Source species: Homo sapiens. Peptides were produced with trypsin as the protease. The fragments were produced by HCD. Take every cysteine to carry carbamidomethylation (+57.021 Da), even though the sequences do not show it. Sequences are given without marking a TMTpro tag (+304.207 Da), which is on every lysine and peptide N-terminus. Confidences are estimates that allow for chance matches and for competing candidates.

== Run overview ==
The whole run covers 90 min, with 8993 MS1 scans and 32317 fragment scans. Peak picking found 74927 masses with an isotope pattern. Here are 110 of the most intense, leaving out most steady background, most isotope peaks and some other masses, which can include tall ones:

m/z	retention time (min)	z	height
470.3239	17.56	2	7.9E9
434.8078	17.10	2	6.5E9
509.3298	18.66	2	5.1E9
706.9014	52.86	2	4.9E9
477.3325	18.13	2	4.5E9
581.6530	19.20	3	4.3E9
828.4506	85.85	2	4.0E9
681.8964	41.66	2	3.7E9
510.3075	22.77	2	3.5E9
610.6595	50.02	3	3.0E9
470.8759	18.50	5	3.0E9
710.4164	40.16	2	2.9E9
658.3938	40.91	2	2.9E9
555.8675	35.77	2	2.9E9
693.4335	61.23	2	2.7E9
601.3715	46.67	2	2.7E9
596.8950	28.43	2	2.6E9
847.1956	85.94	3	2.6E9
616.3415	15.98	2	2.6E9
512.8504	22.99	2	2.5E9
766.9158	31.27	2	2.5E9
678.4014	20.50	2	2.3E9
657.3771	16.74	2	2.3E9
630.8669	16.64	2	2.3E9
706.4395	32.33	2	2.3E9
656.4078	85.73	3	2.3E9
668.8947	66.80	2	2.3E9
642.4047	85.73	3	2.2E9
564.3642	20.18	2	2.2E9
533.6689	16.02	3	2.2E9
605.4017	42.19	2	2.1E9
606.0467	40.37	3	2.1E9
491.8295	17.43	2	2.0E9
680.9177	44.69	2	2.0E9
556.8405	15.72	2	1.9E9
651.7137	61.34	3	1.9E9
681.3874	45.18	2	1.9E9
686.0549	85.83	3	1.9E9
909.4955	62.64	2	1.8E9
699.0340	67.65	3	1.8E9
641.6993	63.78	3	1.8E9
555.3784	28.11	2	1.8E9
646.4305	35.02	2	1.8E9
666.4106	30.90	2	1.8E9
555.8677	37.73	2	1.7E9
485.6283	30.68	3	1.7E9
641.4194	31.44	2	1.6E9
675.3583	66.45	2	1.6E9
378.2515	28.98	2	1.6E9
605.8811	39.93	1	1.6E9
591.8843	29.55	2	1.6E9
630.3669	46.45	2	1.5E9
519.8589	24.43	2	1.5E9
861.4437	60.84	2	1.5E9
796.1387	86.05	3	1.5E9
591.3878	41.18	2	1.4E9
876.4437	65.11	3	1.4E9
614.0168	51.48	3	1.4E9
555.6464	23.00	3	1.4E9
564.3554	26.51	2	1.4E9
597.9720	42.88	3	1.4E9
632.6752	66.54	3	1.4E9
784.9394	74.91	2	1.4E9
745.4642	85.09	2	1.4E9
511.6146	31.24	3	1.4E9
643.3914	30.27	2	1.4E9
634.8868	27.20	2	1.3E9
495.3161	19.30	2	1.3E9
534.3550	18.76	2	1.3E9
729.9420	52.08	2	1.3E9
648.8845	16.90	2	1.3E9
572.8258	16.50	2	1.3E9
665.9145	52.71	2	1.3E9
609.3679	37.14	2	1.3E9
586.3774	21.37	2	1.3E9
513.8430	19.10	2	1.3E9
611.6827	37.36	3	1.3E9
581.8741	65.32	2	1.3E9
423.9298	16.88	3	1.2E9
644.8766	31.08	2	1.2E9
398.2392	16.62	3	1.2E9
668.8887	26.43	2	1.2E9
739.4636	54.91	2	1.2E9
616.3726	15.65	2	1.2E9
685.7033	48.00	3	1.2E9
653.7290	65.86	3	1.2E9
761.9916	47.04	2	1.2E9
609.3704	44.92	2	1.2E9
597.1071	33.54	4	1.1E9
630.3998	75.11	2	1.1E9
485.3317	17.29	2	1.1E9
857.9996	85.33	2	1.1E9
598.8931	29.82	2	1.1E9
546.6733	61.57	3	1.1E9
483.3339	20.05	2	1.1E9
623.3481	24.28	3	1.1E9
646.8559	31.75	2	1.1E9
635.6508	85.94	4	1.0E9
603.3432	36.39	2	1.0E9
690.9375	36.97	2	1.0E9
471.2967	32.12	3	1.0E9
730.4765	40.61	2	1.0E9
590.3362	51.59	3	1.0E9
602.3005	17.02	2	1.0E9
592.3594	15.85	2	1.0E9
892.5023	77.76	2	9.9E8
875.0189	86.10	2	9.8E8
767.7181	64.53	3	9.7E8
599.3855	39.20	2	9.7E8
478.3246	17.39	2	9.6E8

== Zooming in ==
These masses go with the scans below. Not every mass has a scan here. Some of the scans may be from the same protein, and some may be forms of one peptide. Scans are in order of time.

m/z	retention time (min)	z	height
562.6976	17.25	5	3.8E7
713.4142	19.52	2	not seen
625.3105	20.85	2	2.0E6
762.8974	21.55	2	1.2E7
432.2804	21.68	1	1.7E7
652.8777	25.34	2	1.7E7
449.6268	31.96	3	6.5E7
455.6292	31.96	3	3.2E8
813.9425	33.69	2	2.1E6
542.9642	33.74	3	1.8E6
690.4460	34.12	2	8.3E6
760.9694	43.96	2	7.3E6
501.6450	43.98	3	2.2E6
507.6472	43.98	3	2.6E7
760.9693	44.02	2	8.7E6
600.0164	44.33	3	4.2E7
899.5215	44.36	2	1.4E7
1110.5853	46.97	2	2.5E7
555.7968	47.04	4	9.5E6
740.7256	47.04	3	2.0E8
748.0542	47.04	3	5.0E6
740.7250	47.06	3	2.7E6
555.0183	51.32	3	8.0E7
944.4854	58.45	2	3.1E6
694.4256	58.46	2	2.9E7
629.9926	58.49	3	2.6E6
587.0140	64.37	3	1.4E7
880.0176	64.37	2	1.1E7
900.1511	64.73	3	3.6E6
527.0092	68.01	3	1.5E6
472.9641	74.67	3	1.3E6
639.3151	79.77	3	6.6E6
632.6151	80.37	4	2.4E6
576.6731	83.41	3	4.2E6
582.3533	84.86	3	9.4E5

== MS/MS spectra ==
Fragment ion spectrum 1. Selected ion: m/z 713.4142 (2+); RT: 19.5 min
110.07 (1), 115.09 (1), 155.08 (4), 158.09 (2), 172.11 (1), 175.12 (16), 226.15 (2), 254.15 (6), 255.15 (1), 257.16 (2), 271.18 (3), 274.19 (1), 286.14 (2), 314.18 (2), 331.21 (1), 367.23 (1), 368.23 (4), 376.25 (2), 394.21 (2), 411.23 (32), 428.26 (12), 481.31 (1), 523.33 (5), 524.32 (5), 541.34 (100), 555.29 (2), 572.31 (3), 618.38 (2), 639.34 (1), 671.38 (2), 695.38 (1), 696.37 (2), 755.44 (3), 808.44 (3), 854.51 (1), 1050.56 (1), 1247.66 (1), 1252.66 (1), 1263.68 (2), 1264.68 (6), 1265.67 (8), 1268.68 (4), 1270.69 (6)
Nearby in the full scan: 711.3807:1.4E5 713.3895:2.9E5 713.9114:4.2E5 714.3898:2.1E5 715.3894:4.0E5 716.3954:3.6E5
Top hit: ALEHVPNSVR
Confidence: secure, 99%
From: Pre-mRNA-processing factor 6 (PRPF6, O94906)
Fragment annotation:
mz,ion
110.07,Imm-H
158.09,y1-NH3
175.12,y1
257.16,y2-NH3
274.19,y2
376.25,b1
555.29,y5-NH3
572.31,y5
618.38,b3
671.38,y6
755.44,b4
808.44,y7
854.51,b5
1050.56,y9

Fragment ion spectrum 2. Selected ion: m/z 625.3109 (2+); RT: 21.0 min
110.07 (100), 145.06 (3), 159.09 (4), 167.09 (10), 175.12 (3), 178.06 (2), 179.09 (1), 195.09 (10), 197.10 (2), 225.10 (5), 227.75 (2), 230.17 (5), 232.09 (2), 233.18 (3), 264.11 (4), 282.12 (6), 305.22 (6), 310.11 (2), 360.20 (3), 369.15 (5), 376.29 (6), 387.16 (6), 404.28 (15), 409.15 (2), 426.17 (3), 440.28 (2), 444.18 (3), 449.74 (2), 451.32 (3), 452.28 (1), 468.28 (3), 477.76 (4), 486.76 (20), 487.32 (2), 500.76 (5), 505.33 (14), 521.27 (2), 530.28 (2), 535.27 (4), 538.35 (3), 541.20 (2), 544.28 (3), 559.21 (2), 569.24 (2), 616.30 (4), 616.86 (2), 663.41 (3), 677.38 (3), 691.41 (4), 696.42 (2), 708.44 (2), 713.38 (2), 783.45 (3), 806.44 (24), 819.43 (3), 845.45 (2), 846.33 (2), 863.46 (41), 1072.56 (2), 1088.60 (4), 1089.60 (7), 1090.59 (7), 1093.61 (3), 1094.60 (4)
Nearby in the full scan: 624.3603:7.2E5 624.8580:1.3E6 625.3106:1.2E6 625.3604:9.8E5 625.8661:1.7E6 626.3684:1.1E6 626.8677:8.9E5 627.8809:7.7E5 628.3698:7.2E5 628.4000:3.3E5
Top hit: VTWDGHSGS
Confidence: secure, 99%
From: Splicing factor 3A subunit 1 (SF3A1, Q15459)
Fragment annotation:
mz,ion
110.07,Imm-H
145.06,y2-H2O
159.09,Imm-W
167.09,internal-GH-CO
195.09,internal-GH
197.10,internal-HS-CO
225.10,internal-HS
232.09,y3-H2O
264.11,internal-GHS-H2O
282.12,internal-GHS
305.22,whole tag
310.11,internal-DGH
369.15,y4-H2O
376.29,a1
387.16,y4
404.28,b1
426.17,y5-H2O
444.18,y5
487.32,b2-H2O
500.76,b6++
505.33,b2
535.27,b7-H2O++
541.20,y6-H2O
544.28,b7++
559.21,y6
616.30,p-H2O++
663.41,a3
691.41,b3
806.44,b4
845.45,b5-H2O
846.33,y8
863.46,b5

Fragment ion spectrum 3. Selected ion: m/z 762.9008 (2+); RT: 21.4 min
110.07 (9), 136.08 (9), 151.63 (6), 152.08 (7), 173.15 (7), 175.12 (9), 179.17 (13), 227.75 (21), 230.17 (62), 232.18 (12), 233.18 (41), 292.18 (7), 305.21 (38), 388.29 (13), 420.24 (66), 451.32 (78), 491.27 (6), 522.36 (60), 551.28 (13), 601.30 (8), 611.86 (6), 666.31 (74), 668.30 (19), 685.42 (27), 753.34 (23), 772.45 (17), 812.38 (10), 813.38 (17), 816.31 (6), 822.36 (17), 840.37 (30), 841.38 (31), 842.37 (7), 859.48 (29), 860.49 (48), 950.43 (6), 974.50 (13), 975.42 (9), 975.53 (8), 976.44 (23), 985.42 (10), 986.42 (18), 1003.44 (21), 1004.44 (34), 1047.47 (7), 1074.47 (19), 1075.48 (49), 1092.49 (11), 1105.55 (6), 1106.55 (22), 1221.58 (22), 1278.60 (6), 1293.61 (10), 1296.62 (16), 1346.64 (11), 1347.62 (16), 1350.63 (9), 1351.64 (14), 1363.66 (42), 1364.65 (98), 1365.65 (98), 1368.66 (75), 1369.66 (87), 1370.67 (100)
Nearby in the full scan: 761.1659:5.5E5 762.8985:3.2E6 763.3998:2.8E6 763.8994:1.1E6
Top hit: DMDSSYAK
Confidence: secure, 99%
From: Ataxin-2 (ATXN2, Q99700)
Fragment annotation:
mz,ion
136.08,Imm-Y
305.21,whole tag
420.24,b1
451.32,y1
522.36,y2
551.28,b2
666.31,b3
685.42,y3
753.34,b4
772.45,y4
812.38,a5
822.36,b5-H2O
840.37,b5
841.38,b5 isotope
859.48,y5
974.50,y6
985.42,b6-H2O
1003.44,b6
1074.47,b7
1105.55,y7

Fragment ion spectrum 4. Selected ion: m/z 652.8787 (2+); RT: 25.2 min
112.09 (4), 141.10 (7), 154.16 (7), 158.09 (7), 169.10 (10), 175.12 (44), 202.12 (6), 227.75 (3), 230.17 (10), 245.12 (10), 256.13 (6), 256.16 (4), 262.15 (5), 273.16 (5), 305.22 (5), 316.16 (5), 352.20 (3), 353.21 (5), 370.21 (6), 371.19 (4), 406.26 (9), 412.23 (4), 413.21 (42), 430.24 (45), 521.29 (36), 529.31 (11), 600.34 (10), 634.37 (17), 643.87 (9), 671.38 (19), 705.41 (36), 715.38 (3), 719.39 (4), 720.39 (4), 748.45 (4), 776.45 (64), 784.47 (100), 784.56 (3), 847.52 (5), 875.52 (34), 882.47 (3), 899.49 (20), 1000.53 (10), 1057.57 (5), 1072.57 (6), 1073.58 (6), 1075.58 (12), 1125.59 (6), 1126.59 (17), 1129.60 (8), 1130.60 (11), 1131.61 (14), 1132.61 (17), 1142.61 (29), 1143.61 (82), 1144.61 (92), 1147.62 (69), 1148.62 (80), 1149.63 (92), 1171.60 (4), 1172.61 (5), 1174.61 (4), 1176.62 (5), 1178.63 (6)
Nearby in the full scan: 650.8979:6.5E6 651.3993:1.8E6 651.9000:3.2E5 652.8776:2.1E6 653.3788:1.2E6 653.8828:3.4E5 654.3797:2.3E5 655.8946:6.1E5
Top hit: TDLAAVPASR
Confidence: secure, 99%
From: Isovaleryl-CoA dehydrogenase, mitochondrial (IVD, P26440)
Fragment annotation:
mz,ion
112.09,Imm-R-NH3
141.10,internal-PA-CO
158.09,y1-NH3
169.10,internal-PA
175.12,y1
245.12,y2-NH3
256.13,internal-PAS
256.16,internal-LAA
262.15,y2
305.22,whole tag
316.16,y3-NH3
371.19,internal-DLAA
406.26,b1
412.23,y4-H2O
413.21,y4-NH3
430.24,y4
521.29,b2
529.31,y5
600.34,y6
634.37,b3
643.87,p-H2O++
671.38,y7
705.41,b4
748.45,a5
776.45,b5
784.47,y8
847.52,a6
875.52,b6
882.47,y9-NH3
899.49,y9

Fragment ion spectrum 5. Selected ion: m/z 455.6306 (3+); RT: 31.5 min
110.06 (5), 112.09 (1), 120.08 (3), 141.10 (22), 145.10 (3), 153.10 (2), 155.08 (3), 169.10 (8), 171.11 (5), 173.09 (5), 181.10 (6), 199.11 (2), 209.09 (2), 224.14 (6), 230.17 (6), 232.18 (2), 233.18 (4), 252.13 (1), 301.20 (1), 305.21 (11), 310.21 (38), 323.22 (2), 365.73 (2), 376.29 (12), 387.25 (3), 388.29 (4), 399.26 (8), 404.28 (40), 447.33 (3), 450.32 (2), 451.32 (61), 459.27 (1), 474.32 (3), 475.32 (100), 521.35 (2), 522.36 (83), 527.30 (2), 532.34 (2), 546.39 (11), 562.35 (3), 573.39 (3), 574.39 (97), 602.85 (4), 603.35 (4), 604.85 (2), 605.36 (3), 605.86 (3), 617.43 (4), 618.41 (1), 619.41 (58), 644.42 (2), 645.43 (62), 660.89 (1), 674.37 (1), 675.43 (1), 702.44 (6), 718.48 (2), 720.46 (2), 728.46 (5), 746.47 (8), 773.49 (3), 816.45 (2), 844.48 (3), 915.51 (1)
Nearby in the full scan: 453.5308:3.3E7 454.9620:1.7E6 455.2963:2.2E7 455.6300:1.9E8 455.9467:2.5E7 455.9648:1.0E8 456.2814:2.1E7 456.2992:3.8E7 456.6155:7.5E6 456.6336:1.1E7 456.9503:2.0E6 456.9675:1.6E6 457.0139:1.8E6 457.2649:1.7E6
Top hit: VAVATPAK
Confidence: secure, 99%
From: Nucleolin (NCL, P19338)
Fragment annotation:
mz,ion
141.10,internal-PA-CO
145.10,internal-AT-CO
155.08,internal-AT-H2O
169.10,internal-PA
171.11,internal-AV
173.09,internal-AT
181.10,internal-TP-H2O
199.11,internal-TP
305.21,whole tag
310.21,y3++
376.29,a1
387.25,y5-H2O++
404.28,b1
447.33,a2
451.32,y1
475.32,b2
522.36,y2
546.39,a3
574.39,b3
617.43,a4
619.41,y3
645.43,b4
702.44,y4-H2O
718.48,a5
720.46,y4
728.46,b5-H2O
746.47,b5
773.49,y5-H2O

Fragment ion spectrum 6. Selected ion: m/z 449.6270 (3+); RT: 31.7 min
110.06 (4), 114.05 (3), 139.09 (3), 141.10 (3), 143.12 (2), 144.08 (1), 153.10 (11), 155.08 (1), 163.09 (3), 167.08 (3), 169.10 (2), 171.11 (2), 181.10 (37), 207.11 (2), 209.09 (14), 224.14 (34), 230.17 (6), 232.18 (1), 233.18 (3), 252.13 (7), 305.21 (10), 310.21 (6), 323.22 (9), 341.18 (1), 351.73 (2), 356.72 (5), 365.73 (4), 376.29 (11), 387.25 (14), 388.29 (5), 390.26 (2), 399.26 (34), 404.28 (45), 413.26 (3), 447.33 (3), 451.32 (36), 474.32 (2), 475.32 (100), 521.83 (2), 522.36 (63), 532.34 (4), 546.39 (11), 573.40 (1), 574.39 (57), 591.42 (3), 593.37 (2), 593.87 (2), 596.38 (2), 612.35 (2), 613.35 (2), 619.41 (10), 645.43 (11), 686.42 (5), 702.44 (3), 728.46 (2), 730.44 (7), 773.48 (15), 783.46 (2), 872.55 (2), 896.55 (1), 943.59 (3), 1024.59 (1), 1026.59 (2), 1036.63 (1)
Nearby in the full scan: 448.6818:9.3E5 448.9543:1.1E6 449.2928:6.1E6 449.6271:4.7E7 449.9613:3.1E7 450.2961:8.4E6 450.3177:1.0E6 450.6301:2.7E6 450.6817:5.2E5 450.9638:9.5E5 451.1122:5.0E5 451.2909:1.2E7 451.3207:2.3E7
Against scan 5, the neutral mass is about 18.01 Da lighter. The peaks in common include that scan's b1, b2, b3, b4, y1, y2, y3 and y3++. Moved by the same mass: scan 5's b5 to 728.46.
Top hit: VAVAT[-18.0106]PAK
Confidence: probable, 90%
From: Nucleolin (NCL, P19338)
Fragment annotation:
mz,ion
141.10,internal-PA-CO
143.12,internal-AV-CO
153.10,internal-T[-18.0106]P-CO
155.08,internal-AT[-18.0106]
163.09,internal-T[-18.0106]P-H2O
169.10,internal-PA
171.11,internal-AV
181.10,internal-T[-18.0106]P
252.13,internal-AT[-18.0106]P
305.21,whole tag
310.21,y3++
351.73,y4++
376.29,a1
387.25,y5++
404.28,b1
447.33,a2
451.32,y1
475.32,b2
522.36,y2
546.39,a3
574.39,b3
619.41,y3
645.43,b4
728.46,b5
773.48,y5
872.55,y6
896.55,b7
943.59,y7

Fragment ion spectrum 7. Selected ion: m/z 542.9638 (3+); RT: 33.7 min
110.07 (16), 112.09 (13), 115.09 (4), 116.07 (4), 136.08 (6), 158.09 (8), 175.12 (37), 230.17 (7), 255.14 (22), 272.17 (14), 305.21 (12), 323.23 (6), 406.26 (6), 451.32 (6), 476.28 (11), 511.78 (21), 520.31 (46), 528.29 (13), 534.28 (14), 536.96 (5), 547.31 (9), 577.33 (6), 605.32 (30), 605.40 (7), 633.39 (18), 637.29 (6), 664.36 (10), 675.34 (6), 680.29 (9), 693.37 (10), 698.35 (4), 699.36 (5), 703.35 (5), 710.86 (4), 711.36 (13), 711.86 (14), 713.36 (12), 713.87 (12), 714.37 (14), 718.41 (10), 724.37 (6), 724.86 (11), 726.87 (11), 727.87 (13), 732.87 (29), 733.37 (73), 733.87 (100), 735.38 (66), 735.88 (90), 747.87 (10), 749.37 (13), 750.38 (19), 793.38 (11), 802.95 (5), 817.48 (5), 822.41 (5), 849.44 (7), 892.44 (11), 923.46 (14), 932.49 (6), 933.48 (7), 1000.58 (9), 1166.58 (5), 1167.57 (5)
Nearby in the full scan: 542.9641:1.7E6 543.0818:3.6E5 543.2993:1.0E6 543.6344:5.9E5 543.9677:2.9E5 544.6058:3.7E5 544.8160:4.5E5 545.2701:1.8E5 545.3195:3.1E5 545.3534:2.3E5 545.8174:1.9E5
Top hit: TNLATENQYLR
Confidence: secure, 99%
From: Cell cycle progression protein 1 (CCPG1, Q9ULG6)
Fragment annotation:
mz,ion
112.09,Imm-R-NH3
136.08,Imm-Y
158.09,y1-NH3
175.12,y1
305.21,whole tag
406.26,b1
520.31,b2
536.96,p-H2O+++
605.40,a3
633.39,b3
693.37,y5
822.41,y6
923.46,y7

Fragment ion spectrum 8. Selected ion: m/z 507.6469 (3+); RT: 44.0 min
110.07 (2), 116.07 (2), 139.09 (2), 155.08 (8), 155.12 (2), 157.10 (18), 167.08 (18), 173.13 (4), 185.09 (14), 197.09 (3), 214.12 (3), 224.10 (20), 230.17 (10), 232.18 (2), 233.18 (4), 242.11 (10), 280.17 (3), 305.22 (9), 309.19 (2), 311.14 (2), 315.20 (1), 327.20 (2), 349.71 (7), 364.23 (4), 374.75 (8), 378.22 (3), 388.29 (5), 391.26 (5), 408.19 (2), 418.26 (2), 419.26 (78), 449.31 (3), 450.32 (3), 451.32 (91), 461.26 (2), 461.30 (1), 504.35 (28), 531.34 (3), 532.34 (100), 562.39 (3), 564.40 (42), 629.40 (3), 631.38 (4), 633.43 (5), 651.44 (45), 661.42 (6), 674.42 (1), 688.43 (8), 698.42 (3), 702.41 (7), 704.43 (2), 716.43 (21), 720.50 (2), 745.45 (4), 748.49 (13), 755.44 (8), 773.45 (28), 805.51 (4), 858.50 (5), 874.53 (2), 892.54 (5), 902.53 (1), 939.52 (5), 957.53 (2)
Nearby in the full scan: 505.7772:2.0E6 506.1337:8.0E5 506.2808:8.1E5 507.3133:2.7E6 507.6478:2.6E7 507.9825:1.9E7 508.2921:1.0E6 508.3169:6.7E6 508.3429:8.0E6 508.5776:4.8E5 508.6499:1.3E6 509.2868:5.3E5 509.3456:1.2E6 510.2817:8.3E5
Top hit: NLPSGPSLK
Confidence: secure, 99%
From: DNA-directed RNA polymerase I subunit RPA2 (POLR1B, Q9H9Y6)
Fragment annotation:
mz,ion
155.08,internal-GP
157.10,internal-PS-CO
167.08,internal-PS-H2O
185.09,internal-PS
224.10,internal-PSG-H2O
242.11,internal-PSG
305.22,whole tag
374.75,y4++
391.26,a1
419.26,b1
451.32,y1
504.35,a2
532.34,b2
564.40,y2
629.40,b3
633.43,y3-H2O
651.44,y3
688.43,a4
698.42,b4-H2O
716.43,b4
745.45,a5
748.49,y4
755.44,b5-H2O
773.45,b5
805.51,y5
874.53,y6-H2O
892.54,y6
939.52,b7-H2O
957.53,b7

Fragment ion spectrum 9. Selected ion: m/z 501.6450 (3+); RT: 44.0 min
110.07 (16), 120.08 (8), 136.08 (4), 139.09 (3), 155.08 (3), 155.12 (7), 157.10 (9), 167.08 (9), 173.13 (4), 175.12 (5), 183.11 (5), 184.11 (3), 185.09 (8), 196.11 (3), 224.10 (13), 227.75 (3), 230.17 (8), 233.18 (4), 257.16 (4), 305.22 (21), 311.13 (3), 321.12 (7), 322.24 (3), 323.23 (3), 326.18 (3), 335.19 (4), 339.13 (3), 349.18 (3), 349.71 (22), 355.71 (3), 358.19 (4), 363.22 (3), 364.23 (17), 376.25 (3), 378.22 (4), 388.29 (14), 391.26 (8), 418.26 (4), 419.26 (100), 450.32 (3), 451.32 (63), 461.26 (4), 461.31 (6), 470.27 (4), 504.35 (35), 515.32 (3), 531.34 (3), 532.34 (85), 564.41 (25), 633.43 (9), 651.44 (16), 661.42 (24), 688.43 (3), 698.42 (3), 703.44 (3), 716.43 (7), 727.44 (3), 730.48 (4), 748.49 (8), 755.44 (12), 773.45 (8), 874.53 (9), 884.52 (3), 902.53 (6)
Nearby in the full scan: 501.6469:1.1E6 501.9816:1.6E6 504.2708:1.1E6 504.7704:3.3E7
Relative to scan 8, the neutral mass is about 18.01 Da lighter. Shared peaks include scan 8's b1, b2, y1, y2, y3 and y4. Shifted by that mass: that scan's b4 to 698.42, b5 to 755.44, y6 to 874.53.
Top hit: NLPS[-18.0106]GPSLK
Confidence: favoured, 65%
Also possible: NLPSGPS[-18.0106]LK, outside chance, 15%
Too few site-determining ions to place the modification firmly.
From: DNA-directed RNA polymerase I subunit RPA2 (POLR1B, Q9H9Y6), if the peptide is right
Fragment annotation for the first candidate:
mz,ion
139.09,internal-PS[-18.0106]-CO
155.08,internal-GP
157.10,internal-PS-CO
167.08,internal-PS[-18.0106]
185.09,internal-PS
224.10,internal-PS[-18.0106]G
305.22,whole tag
311.13,internal-S[-18.0106]GPS
391.26,a1
419.26,b1
451.32,y1
504.35,a2
515.32,b2-NH3
532.34,b2
564.41,y2
633.43,y3-H2O
651.44,y3
698.42,b4
727.44,a5
730.48,y4-H2O
748.49,y4
755.44,b5
874.53,y6

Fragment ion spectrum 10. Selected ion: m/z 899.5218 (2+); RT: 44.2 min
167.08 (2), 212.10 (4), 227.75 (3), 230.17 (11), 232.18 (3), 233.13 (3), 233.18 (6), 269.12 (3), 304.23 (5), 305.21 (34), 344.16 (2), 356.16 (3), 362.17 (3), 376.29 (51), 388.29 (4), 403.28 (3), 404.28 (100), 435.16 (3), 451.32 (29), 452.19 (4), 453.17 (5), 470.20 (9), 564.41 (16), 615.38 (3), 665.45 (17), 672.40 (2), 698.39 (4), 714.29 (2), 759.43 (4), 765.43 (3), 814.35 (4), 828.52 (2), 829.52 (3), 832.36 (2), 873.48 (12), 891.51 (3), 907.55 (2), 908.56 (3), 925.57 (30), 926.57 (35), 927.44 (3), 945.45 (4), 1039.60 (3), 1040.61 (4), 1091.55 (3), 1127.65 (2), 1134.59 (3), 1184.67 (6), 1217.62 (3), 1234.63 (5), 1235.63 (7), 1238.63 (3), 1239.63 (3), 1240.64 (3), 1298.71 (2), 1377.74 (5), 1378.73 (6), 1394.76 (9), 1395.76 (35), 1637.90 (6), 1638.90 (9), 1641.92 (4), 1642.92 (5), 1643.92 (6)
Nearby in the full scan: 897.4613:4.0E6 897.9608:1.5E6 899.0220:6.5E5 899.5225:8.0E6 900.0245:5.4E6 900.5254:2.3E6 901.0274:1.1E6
Top hit: VPNGSNPYTLK
Confidence: secure, 99%
From: Heterogeneous nuclear ribonucleoprotein L-like (HNRNPLL, Q8WVV9)
Fragment annotation:
mz,ion
212.10,internal-PN
269.12,internal-PNG
305.21,whole tag
344.16,internal-PYT-H2O
356.16,internal-PNGS
362.17,internal-PYT
376.29,a1
404.28,b1
451.32,y1
470.20,internal-PNGSN
564.41,y2
615.38,b3
665.45,y3
672.40,b4
759.43,b5
828.52,y4
873.48,b6
907.55,y5-H2O
925.57,y5
926.57,y5 isotope
1039.60,y6
1217.62,b9-NH3
1234.63,b9
1235.63,b9 isotope
1377.74,y10-NH3
1394.76,y10

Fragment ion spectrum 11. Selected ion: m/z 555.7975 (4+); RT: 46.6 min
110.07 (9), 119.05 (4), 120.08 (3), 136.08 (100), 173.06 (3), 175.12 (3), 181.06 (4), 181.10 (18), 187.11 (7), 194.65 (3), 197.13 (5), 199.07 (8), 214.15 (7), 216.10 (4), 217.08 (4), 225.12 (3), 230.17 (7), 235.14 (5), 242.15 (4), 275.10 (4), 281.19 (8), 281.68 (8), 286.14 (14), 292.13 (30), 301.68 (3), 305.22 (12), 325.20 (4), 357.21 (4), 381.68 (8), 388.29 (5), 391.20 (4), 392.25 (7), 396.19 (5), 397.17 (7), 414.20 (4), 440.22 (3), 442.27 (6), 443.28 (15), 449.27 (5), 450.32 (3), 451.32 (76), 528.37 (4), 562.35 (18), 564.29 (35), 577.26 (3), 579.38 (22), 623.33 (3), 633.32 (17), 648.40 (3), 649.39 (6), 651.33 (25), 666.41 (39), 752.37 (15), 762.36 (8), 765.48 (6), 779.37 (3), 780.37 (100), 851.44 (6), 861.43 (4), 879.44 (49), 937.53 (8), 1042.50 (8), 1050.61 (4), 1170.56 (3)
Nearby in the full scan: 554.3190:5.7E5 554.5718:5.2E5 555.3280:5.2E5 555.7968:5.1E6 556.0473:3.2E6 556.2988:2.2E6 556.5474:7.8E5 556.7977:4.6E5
Top hit: SGDSEVYQLGDVSQK
Confidence: secure, 99%
From: Single-stranded DNA-binding protein, mitochondrial (SSBP1, Q04837)
Fragment annotation:
mz,ion
136.08,Imm-Y
173.06,internal-GD
187.11,internal-VS
199.07,internal-SE-H2O
214.15,internal-QL-CO
216.10,internal-SQ
217.08,internal-SE
242.15,internal-QL
281.68,y2-NH3++
286.14,internal-LGD
292.13,internal-YQ
305.22,whole tag
325.20,y3-NH3++
391.20,internal-VYQ
392.25,b1
414.20,internal-QLGD
449.27,b2
451.32,y1
562.35,y2-NH3
564.29,b3
579.38,y2
623.33,a4
633.32,b4-H2O
648.40,y3-H2O
649.39,y3-NH3
651.33,b4
666.41,y3
752.37,a5
762.36,b5-H2O
765.48,y4
780.37,b5
851.44,a6
861.43,b6-H2O
879.44,b6
937.53,y6
1042.50,b7
1050.61,y7
1170.56,b8

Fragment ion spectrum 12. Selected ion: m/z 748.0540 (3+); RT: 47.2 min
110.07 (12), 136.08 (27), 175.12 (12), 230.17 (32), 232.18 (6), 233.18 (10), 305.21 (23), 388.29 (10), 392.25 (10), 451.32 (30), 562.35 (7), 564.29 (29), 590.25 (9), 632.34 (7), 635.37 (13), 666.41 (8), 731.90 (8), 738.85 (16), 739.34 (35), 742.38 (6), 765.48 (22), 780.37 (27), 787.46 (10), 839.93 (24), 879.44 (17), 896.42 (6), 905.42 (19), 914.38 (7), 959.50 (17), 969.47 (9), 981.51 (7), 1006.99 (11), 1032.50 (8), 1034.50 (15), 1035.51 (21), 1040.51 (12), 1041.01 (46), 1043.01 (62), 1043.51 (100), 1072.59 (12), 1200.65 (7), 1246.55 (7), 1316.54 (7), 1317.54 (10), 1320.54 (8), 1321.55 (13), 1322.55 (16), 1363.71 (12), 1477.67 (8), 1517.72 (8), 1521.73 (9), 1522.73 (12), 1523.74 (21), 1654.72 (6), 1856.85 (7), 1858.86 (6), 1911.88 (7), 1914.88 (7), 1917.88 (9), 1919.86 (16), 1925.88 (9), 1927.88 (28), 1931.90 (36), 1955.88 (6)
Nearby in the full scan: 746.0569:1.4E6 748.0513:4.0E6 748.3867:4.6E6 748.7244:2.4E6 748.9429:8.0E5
Against scan 11, this peptide measures about 21.98 Da heavier. Recurring here: scan 11's b1, b3, b5, b6, y1, y3 and y4. Moved by the same mass: scan 11's y6 to 959.50, y7 to 1072.59.
Top hit: SGDSEVYQLGDVSQK + a sodium ion in place of a proton (+21.982 Da) (site open)
Confidence: probable, 90%
From: Single-stranded DNA-binding protein, mitochondrial (SSBP1, Q04837)
Fragment annotation:
mz,ion
136.08,Imm-Y
305.21,whole tag
392.25,b1
451.32,y1
562.35,y2-NH3
564.29,b3
666.41,y3
731.90,y10++
742.38,p-NH3+++
765.48,y4
780.37,b5
839.93,y12++
879.44,b6
959.50,y6
1072.59,y7
1200.65,y8
1363.71,y9
1477.67,b11

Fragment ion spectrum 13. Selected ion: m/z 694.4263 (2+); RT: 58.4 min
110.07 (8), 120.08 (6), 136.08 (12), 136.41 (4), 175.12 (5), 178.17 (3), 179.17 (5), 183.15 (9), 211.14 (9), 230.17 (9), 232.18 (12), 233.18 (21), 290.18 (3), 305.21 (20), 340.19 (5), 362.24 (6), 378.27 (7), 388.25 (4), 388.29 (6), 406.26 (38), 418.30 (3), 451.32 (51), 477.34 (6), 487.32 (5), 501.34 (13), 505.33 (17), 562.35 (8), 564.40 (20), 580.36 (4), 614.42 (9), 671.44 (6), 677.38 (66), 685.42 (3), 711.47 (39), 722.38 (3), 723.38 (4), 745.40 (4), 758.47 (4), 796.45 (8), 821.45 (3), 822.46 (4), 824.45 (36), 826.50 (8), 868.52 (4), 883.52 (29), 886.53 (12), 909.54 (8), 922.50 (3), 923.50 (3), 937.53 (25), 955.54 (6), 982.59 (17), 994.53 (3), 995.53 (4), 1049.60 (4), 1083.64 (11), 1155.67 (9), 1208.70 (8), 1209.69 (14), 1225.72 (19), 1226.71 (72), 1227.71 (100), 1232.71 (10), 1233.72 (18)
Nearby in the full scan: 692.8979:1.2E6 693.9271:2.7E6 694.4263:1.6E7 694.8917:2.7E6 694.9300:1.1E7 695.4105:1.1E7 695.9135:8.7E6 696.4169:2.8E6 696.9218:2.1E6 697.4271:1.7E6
Top hit: TVGDFLK
Confidence: secure, 99%
From: 2'-5'-oligoadenylate synthase 3 (OAS3, Q9Y6K5)
Fragment annotation:
mz,ion
120.08,Imm-F
305.21,whole tag
378.27,a1
406.26,b1
451.32,y1
477.34,a2
487.32,b2-H2O
505.33,b2
562.35,b3
564.40,y2
677.38,b4
685.42,p-H2O++
711.47,y3
796.45,a5
824.45,b5
826.50,y4
883.52,y5
909.54,a6
937.53,b6
982.59,y6

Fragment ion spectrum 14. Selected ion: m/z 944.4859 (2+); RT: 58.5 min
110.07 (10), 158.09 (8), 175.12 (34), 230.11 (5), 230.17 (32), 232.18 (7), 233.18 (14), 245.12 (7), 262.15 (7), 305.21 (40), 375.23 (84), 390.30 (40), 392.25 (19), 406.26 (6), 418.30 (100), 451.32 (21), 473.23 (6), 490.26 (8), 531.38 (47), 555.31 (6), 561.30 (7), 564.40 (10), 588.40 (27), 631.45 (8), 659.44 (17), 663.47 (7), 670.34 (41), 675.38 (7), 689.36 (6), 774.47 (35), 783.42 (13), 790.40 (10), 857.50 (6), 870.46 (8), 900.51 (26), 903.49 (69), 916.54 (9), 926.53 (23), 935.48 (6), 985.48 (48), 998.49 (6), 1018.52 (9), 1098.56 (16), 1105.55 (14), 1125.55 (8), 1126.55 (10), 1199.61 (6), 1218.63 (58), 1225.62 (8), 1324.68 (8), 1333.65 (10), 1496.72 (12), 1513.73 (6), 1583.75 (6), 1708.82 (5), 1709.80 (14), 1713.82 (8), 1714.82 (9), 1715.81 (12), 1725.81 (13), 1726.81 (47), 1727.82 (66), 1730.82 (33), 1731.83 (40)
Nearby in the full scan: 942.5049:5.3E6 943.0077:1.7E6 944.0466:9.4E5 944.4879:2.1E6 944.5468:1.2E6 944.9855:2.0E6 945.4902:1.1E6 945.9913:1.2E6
Top hit: SYDLSDITQADLSR
Confidence: secure, 99%
From: Leucine-rich repeat and calponin homology domain-containing protein 4 (LRCH4, O75427)
Fragment annotation:
mz,ion
158.09,y1-NH3
175.12,y1
230.11,internal-TQ
245.12,y2-NH3
262.15,y2
305.21,whole tag
375.23,y3
392.25,b1
473.23,y4-NH3
490.26,y4
555.31,b2
561.30,y5
670.34,b3
689.36,y6
783.42,b4
790.40,y7
870.46,b5
903.49,y8
935.48,p-H2O++
985.48,b6
1018.52,y9
1098.56,b7
1105.55,y10
1199.61,b8
1218.63,y11
1333.65,y12
1496.72,y13
1513.73,b11

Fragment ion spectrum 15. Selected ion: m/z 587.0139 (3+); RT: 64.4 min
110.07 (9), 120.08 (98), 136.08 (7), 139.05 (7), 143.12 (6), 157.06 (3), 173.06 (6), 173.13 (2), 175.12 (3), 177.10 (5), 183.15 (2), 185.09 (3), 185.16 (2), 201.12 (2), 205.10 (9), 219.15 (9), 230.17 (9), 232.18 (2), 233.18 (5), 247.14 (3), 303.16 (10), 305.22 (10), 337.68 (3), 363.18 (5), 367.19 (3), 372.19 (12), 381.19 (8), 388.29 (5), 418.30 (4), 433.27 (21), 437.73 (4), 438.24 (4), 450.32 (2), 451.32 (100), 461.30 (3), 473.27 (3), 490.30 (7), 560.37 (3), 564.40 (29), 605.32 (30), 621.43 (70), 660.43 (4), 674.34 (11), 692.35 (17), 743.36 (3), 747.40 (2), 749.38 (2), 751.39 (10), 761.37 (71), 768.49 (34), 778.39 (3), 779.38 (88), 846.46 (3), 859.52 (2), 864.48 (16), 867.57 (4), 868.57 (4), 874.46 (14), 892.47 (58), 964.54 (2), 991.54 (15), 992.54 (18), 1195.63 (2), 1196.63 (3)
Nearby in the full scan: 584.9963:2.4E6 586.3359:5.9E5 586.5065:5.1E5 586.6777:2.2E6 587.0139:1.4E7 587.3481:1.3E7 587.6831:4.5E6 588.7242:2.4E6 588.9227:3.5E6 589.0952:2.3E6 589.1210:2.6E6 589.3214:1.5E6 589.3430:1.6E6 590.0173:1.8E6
Top hit: QGDSSLVFGIK
Confidence: secure, 99%
From: DNA-directed RNA polymerase I subunit RPA2 (POLR1B, Q9H9Y6)
Fragment annotation:
mz,ion
120.08,Imm-F
173.06,internal-GD
173.13,internal-SL-CO
177.10,internal-FG-CO
201.12,internal-SL
205.10,internal-FG
219.15,internal-VF-CO
247.14,internal-VF
305.22,whole tag
433.27,b1
451.32,y1
473.27,b2-NH3
490.30,b2
564.40,y2
605.32,b3
621.43,y3
674.34,b4-H2O
692.35,b4
751.39,a5
761.37,b5-H2O
768.49,y4
779.38,b5
864.48,a6
867.57,y5
868.57,y5 isotope
874.46,b6-H2O
892.47,b6
991.54,b7
992.54,b7 isotope
1195.63,b9

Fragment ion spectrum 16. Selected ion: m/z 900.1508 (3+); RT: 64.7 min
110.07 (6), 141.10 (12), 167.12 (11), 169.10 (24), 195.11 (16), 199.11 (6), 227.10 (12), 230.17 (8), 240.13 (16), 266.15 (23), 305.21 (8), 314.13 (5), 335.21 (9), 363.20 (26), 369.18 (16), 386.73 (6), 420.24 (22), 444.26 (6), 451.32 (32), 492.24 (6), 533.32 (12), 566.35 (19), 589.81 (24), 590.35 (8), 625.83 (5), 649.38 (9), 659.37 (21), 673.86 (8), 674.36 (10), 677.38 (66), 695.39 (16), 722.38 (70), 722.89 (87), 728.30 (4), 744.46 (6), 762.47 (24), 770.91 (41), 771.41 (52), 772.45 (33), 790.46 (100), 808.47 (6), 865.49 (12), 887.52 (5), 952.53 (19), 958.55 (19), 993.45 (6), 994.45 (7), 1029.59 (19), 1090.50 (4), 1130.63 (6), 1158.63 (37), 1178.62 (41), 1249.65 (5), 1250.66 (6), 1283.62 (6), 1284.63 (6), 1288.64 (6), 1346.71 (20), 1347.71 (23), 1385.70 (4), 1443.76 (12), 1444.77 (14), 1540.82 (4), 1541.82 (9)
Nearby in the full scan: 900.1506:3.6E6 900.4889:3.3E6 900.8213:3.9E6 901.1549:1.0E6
Top hit: DLGSLPAAEPPPAPESGLEDK
Confidence: secure, 99%
From: TATA box-binding protein-associated factor RNA polymerase I subunit C (TAF1C, Q15572)
Fragment annotation:
mz,ion
141.10,internal-PA-CO
167.12,internal-PP-CO
169.10,internal-PA
195.11,internal-PP
199.11,internal-EP-CO
227.10,internal-EP
240.13,internal-PAA
266.15,internal-PPA
305.21,whole tag
314.13,internal-PES
363.20,internal-PPPA
369.18,internal-PAAE
420.24,b1
451.32,y1
492.24,internal-PPAPE
533.32,b2
566.35,y2
589.81,y8++
590.35,b3
649.38,a4
659.37,b4-H2O
673.86,y10++
674.36,y10++ isotope
677.38,b4
695.39,y3
722.38,y11++
722.89,y11++ isotope
762.47,a5
770.91,y12++
771.41,y12++ isotope
772.45,b5-H2O
790.46,b5
808.47,y4
865.49,y5
887.52,b6
952.53,y6
958.55,b7
1029.59,b8
1158.63,b9
1178.62,y8
1249.65,y9
1250.66,y9 isotope
1346.71,y10
1347.71,y10 isotope
1443.76,y11
1444.77,y11 isotope
1540.82,y12

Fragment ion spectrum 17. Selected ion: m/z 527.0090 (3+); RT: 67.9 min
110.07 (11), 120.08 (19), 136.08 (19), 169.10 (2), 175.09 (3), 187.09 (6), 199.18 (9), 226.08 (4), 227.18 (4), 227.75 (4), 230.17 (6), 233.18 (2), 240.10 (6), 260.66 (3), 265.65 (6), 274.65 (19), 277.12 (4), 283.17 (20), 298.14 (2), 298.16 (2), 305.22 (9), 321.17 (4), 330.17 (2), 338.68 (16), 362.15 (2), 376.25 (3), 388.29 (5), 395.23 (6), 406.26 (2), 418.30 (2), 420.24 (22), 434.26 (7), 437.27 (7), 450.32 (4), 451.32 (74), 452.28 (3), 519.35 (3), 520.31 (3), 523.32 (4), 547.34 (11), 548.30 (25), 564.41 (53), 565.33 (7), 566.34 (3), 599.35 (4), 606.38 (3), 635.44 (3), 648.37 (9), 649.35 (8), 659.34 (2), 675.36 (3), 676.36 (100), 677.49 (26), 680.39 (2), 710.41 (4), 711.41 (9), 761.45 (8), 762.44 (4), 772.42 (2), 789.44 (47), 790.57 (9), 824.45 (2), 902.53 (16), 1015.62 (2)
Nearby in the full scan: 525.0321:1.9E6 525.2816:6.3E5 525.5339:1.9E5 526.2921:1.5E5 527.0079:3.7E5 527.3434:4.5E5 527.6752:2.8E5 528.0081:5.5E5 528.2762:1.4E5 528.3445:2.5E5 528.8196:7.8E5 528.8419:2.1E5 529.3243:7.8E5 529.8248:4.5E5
Top hit: DQQLLLLK
Confidence: secure, 99%
From: Acyl-CoA:lysophosphatidylglycerol acyltransferase 1 (LPGAT1, Q92604)
Fragment annotation:
mz,ion
199.18,internal-LL-CO
227.18,internal-LL
305.22,whole tag
420.24,b1
451.32,y1
520.31,a2
548.30,b2
564.41,y2
648.37,a3
659.34,b3-NH3
676.36,b3
677.49,y3
761.45,a4
772.42,b4-NH3
789.44,b4
790.57,y4
902.53,b5
1015.62,b6

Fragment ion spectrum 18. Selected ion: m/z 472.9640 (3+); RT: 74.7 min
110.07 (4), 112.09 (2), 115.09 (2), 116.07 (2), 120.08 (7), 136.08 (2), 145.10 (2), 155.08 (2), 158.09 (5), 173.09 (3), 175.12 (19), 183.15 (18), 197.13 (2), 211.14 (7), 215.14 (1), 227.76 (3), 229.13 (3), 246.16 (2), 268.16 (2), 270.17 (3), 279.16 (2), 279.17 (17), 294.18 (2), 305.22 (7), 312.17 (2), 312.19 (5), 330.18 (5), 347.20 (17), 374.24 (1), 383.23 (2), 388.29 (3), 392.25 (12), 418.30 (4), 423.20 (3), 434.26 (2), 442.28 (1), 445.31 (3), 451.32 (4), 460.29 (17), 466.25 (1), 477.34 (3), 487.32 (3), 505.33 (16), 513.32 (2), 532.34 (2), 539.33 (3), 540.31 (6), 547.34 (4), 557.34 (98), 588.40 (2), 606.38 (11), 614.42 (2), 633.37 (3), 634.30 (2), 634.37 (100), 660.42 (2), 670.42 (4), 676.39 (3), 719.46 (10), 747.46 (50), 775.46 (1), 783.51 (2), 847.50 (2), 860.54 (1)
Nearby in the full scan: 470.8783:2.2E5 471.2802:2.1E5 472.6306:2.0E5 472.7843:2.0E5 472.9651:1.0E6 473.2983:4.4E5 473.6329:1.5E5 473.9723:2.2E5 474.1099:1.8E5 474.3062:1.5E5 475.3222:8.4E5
Top hit: SLELIPLTAR
Confidence: secure, 99%
From: Ral GTPase-activating protein subunit alpha-2 (RALGAPA2, Q2PPJ7)
Fragment annotation:
mz,ion
112.09,Imm-R-NH3
145.10,internal-TA-CO
155.08,internal-TA-H2O
158.09,y1-NH3
173.09,internal-TA
175.12,y1
183.15,internal-IP-CO
197.13,internal-LT-H2O
211.14,internal-IP
215.14,internal-LT
229.13,y2-NH3
246.16,y2
270.17,y5-H2O++
279.17,y5++
294.18,internal-PLT-H2O
305.22,whole tag
312.19,internal-PLT
330.18,y3-NH3
347.20,y3
383.23,internal-PLTA
392.25,b1
442.28,y4-H2O
460.29,y4
477.34,a2
487.32,b2-H2O
505.33,b2
539.33,y5-H2O
540.31,y5-NH3
557.34,y5
606.38,a3
634.37,b3
670.42,y6
719.46,a4
747.46,b4
783.51,y7
860.54,b5

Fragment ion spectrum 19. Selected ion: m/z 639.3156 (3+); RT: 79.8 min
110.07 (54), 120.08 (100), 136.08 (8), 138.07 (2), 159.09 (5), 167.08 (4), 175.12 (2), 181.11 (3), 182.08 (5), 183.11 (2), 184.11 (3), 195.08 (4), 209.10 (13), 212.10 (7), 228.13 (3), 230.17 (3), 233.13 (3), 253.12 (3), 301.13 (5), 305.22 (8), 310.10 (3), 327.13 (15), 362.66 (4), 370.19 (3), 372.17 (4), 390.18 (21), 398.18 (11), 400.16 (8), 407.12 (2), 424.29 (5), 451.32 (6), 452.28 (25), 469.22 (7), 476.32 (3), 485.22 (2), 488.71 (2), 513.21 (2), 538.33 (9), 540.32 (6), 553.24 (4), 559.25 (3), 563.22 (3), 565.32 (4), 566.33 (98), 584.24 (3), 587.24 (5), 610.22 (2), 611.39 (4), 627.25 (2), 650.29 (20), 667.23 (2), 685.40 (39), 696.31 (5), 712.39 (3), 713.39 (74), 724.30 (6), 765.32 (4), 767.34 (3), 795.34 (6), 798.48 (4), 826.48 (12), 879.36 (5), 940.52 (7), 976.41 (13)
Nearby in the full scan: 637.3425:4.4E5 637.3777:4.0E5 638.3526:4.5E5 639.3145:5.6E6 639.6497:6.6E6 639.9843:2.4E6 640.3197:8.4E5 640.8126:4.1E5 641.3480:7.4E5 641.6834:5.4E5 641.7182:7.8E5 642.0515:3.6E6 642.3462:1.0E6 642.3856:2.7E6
Top hit: FNFLNPNDPYHAY
Confidence: secure, 99%
From: Splicing factor 3A subunit 1 (SF3A1, Q15459)
Fragment annotation:
mz,ion
110.07,Imm-H
120.08,Imm-F
136.08,Imm-Y
181.11,internal-HA-CO
182.08,y1
184.11,internal-NP-CO
209.10,internal-HA
212.10,internal-NP
228.13,internal-LN
253.12,y2
301.13,internal-YH
305.22,whole tag
327.13,internal-PND
372.17,y3-H2O
390.18,y3
398.18,internal-PYH
424.29,a1
452.28,b1
469.22,internal-PYHA
488.71,y8++
513.21,internal-DPYH
538.33,a2
553.24,y4
566.33,b2
587.24,internal-PNDPY
650.29,y5
685.40,a3
713.39,b3
724.30,internal-PNDPYH
765.32,y6
798.48,a4
826.48,b4
879.36,y7
940.52,b5
976.41,y8

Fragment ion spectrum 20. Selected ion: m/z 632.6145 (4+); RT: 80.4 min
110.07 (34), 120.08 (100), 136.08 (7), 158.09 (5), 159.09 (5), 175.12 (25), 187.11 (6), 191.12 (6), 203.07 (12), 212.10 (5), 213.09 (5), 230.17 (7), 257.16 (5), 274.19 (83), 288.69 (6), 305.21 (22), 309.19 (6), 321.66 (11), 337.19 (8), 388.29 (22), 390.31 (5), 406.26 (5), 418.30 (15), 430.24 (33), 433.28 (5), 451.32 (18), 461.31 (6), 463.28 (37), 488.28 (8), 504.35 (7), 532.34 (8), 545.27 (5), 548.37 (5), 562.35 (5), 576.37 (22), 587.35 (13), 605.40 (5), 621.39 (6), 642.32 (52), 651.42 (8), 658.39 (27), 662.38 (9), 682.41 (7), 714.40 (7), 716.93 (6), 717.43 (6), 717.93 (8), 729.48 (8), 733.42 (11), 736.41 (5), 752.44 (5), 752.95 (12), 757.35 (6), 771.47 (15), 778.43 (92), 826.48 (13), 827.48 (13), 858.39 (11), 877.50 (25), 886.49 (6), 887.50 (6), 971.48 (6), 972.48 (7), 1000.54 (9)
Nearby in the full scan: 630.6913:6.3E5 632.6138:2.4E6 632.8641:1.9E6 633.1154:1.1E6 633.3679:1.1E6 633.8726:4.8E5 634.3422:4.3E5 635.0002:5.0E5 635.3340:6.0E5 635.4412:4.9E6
Top hit: TGISDVFAKNDLAVVDVR
Confidence: secure, 99%
From: Nucleolin (NCL, P19338)
Fragment annotation:
mz,ion
120.08,Imm-F
158.09,y1-NH3
175.12,y1
203.07,internal-SD
257.16,y2-NH3
274.19,y2
305.21,whole tag
406.26,b1
463.28,b2
488.28,y4
504.35,internal-AK
548.37,a3
576.37,b3
587.35,y5
651.42,internal-FAK
658.39,y6
662.38,internal-KND
716.93,y10++
717.43,y10++ isotope
717.93,y10++ 2nd isotope
733.42,internal-AKND
752.44,y11++
771.47,y7
778.43,b5
877.50,b6
886.49,y8
887.50,y8 isotope
1000.54,y9

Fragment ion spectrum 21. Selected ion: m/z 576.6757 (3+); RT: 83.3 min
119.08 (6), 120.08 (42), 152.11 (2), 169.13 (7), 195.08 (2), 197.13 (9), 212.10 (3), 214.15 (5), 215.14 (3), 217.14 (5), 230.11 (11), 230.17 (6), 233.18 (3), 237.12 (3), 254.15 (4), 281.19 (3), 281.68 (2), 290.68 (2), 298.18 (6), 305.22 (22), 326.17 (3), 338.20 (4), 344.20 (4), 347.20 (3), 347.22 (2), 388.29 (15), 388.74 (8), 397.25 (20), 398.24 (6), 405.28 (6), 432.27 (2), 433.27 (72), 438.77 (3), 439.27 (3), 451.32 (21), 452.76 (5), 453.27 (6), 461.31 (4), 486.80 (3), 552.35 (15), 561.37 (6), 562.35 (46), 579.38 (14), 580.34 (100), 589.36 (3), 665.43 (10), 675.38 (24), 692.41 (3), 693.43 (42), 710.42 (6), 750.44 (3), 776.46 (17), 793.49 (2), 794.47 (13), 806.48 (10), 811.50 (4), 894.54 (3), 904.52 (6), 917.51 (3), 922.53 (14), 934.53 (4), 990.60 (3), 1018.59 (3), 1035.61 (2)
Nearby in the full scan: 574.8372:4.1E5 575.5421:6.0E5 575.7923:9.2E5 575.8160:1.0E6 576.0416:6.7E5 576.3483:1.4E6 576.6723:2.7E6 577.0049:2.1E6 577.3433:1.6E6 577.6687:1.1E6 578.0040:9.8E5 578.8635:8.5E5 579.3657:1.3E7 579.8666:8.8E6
Top hit: unassigned

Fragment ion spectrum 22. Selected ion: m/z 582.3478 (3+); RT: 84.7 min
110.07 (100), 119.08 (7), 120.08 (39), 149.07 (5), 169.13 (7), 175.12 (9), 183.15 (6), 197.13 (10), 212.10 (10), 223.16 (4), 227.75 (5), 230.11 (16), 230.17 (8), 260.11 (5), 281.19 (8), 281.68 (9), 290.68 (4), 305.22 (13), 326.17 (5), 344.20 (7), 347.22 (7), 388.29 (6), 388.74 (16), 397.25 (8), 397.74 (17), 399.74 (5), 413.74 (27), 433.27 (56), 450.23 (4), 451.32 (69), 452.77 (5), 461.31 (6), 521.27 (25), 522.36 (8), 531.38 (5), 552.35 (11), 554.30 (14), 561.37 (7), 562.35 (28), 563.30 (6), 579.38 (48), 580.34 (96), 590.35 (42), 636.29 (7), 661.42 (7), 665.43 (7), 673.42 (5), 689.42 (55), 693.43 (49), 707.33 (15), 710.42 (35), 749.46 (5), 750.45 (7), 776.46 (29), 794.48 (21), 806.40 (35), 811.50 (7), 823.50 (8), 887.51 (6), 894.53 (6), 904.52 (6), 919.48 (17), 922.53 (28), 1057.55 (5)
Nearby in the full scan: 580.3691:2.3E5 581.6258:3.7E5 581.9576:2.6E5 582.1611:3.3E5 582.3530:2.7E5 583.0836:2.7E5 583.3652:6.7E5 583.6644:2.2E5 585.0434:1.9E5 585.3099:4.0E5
Top hit: QFLTQLMQK
Confidence: secure, 99%
From: Splicing factor 3A subunit 1 (SF3A1, Q15459)
Fragment annotation:
mz,ion
120.08,Imm-F
212.10,internal-TQ-H2O
230.11,internal-TQ
260.11,internal-MQ
281.68,y2-NH3++
305.22,whole tag
433.27,b1
451.32,y1
552.35,a2
561.37,y2-H2O
562.35,y2-NH3
579.38,y2
580.34,b2
665.43,a3
693.43,b3
710.42,y3
776.46,b4-H2O
794.48,b4
823.50,y4
894.53,a5
904.52,b5-H2O
922.53,b5

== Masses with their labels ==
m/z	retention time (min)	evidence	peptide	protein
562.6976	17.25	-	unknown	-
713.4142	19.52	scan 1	ALEHVPNSVR	PRPF6
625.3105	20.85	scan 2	VTWDGHSGS	SF3A1
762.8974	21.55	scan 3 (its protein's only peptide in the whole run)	DMDSSYAK	ATXN2 (rests on one peptide)
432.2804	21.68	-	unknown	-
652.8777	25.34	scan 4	TDLAAVPASR	IVD
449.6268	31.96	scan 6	VAVAT[-18.0106]PAK	NCL
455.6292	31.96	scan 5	VAVATPAK	NCL
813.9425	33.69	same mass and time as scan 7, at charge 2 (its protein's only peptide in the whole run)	TNLATENQYLR	CCPG1 (rests on one peptide)
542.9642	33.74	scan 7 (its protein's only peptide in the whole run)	TNLATENQYLR	CCPG1 (rests on one peptide)
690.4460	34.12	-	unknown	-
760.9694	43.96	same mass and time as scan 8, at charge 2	NLPSGPSLK	POLR1B
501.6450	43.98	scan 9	NLPS[-18.0106]GPSLK (uncertain)	POLR1B, if the peptide is right
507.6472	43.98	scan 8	NLPSGPSLK	POLR1B
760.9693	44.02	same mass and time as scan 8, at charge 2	NLPSGPSLK	POLR1B
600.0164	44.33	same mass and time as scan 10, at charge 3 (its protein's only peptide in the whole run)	VPNGSNPYTLK	HNRNPLL (rests on one peptide)
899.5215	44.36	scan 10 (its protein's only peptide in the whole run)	VPNGSNPYTLK	HNRNPLL (rests on one peptide)
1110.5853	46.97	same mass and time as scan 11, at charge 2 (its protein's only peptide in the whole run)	SGDSEVYQLGDVSQK	SSBP1 (rests on one peptide)
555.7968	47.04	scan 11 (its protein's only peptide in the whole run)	SGDSEVYQLGDVSQK	SSBP1 (rests on one peptide)
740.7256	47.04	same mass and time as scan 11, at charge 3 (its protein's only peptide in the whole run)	SGDSEVYQLGDVSQK	SSBP1 (rests on one peptide)
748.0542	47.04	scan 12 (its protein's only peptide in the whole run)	SGDSEVYQLGDVSQK + a sodium ion in place of a proton (+21.982 Da) (site open)	SSBP1 (rests on one peptide)
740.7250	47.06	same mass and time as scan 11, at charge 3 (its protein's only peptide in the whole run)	SGDSEVYQLGDVSQK	SSBP1 (rests on one peptide)
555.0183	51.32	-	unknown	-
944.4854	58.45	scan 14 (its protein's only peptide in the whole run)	SYDLSDITQADLSR	LRCH4 (rests on one peptide)
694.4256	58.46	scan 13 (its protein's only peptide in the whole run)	TVGDFLK	OAS3 (rests on one peptide)
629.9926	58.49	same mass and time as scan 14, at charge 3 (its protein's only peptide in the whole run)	SYDLSDITQADLSR	LRCH4 (rests on one peptide)
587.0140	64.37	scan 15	QGDSSLVFGIK	POLR1B
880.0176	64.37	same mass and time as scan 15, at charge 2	QGDSSLVFGIK	POLR1B
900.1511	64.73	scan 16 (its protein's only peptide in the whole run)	DLGSLPAAEPPPAPESGLEDK	TAF1C (rests on one peptide)
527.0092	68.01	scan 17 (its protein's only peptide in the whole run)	DQQLLLLK	LPGAT1 (rests on one peptide)
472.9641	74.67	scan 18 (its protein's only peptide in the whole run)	SLELIPLTAR	RALGAPA2 (rests on one peptide)
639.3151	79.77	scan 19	FNFLNPNDPYHAY	SF3A1
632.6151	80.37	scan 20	TGISDVFAKNDLAVVDVR	NCL
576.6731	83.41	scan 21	unknown	-
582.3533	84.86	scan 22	QFLTQLMQK	SF3A1

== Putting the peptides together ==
- Scans 2, 19 and 22: 3 peptides of Splicing factor 3A subunit 1 (SF3A1, Q15459). These scans cover residues 81-93, 180-188 and 500-508 of its 793 residues.
- Scans 5, 6 and 20: 2 peptides of Nucleolin (NCL, P19338). These scans cover residues 72-79 and 325-342 of its 710 residues.
- Scans 8 and 15: 2 peptides of DNA-directed RNA polymerase I subunit RPA2 (POLR1B, Q9H9Y6). These scans cover residues 9-17 and 787-797 of its 1135 residues. Scan 9 may belong here too.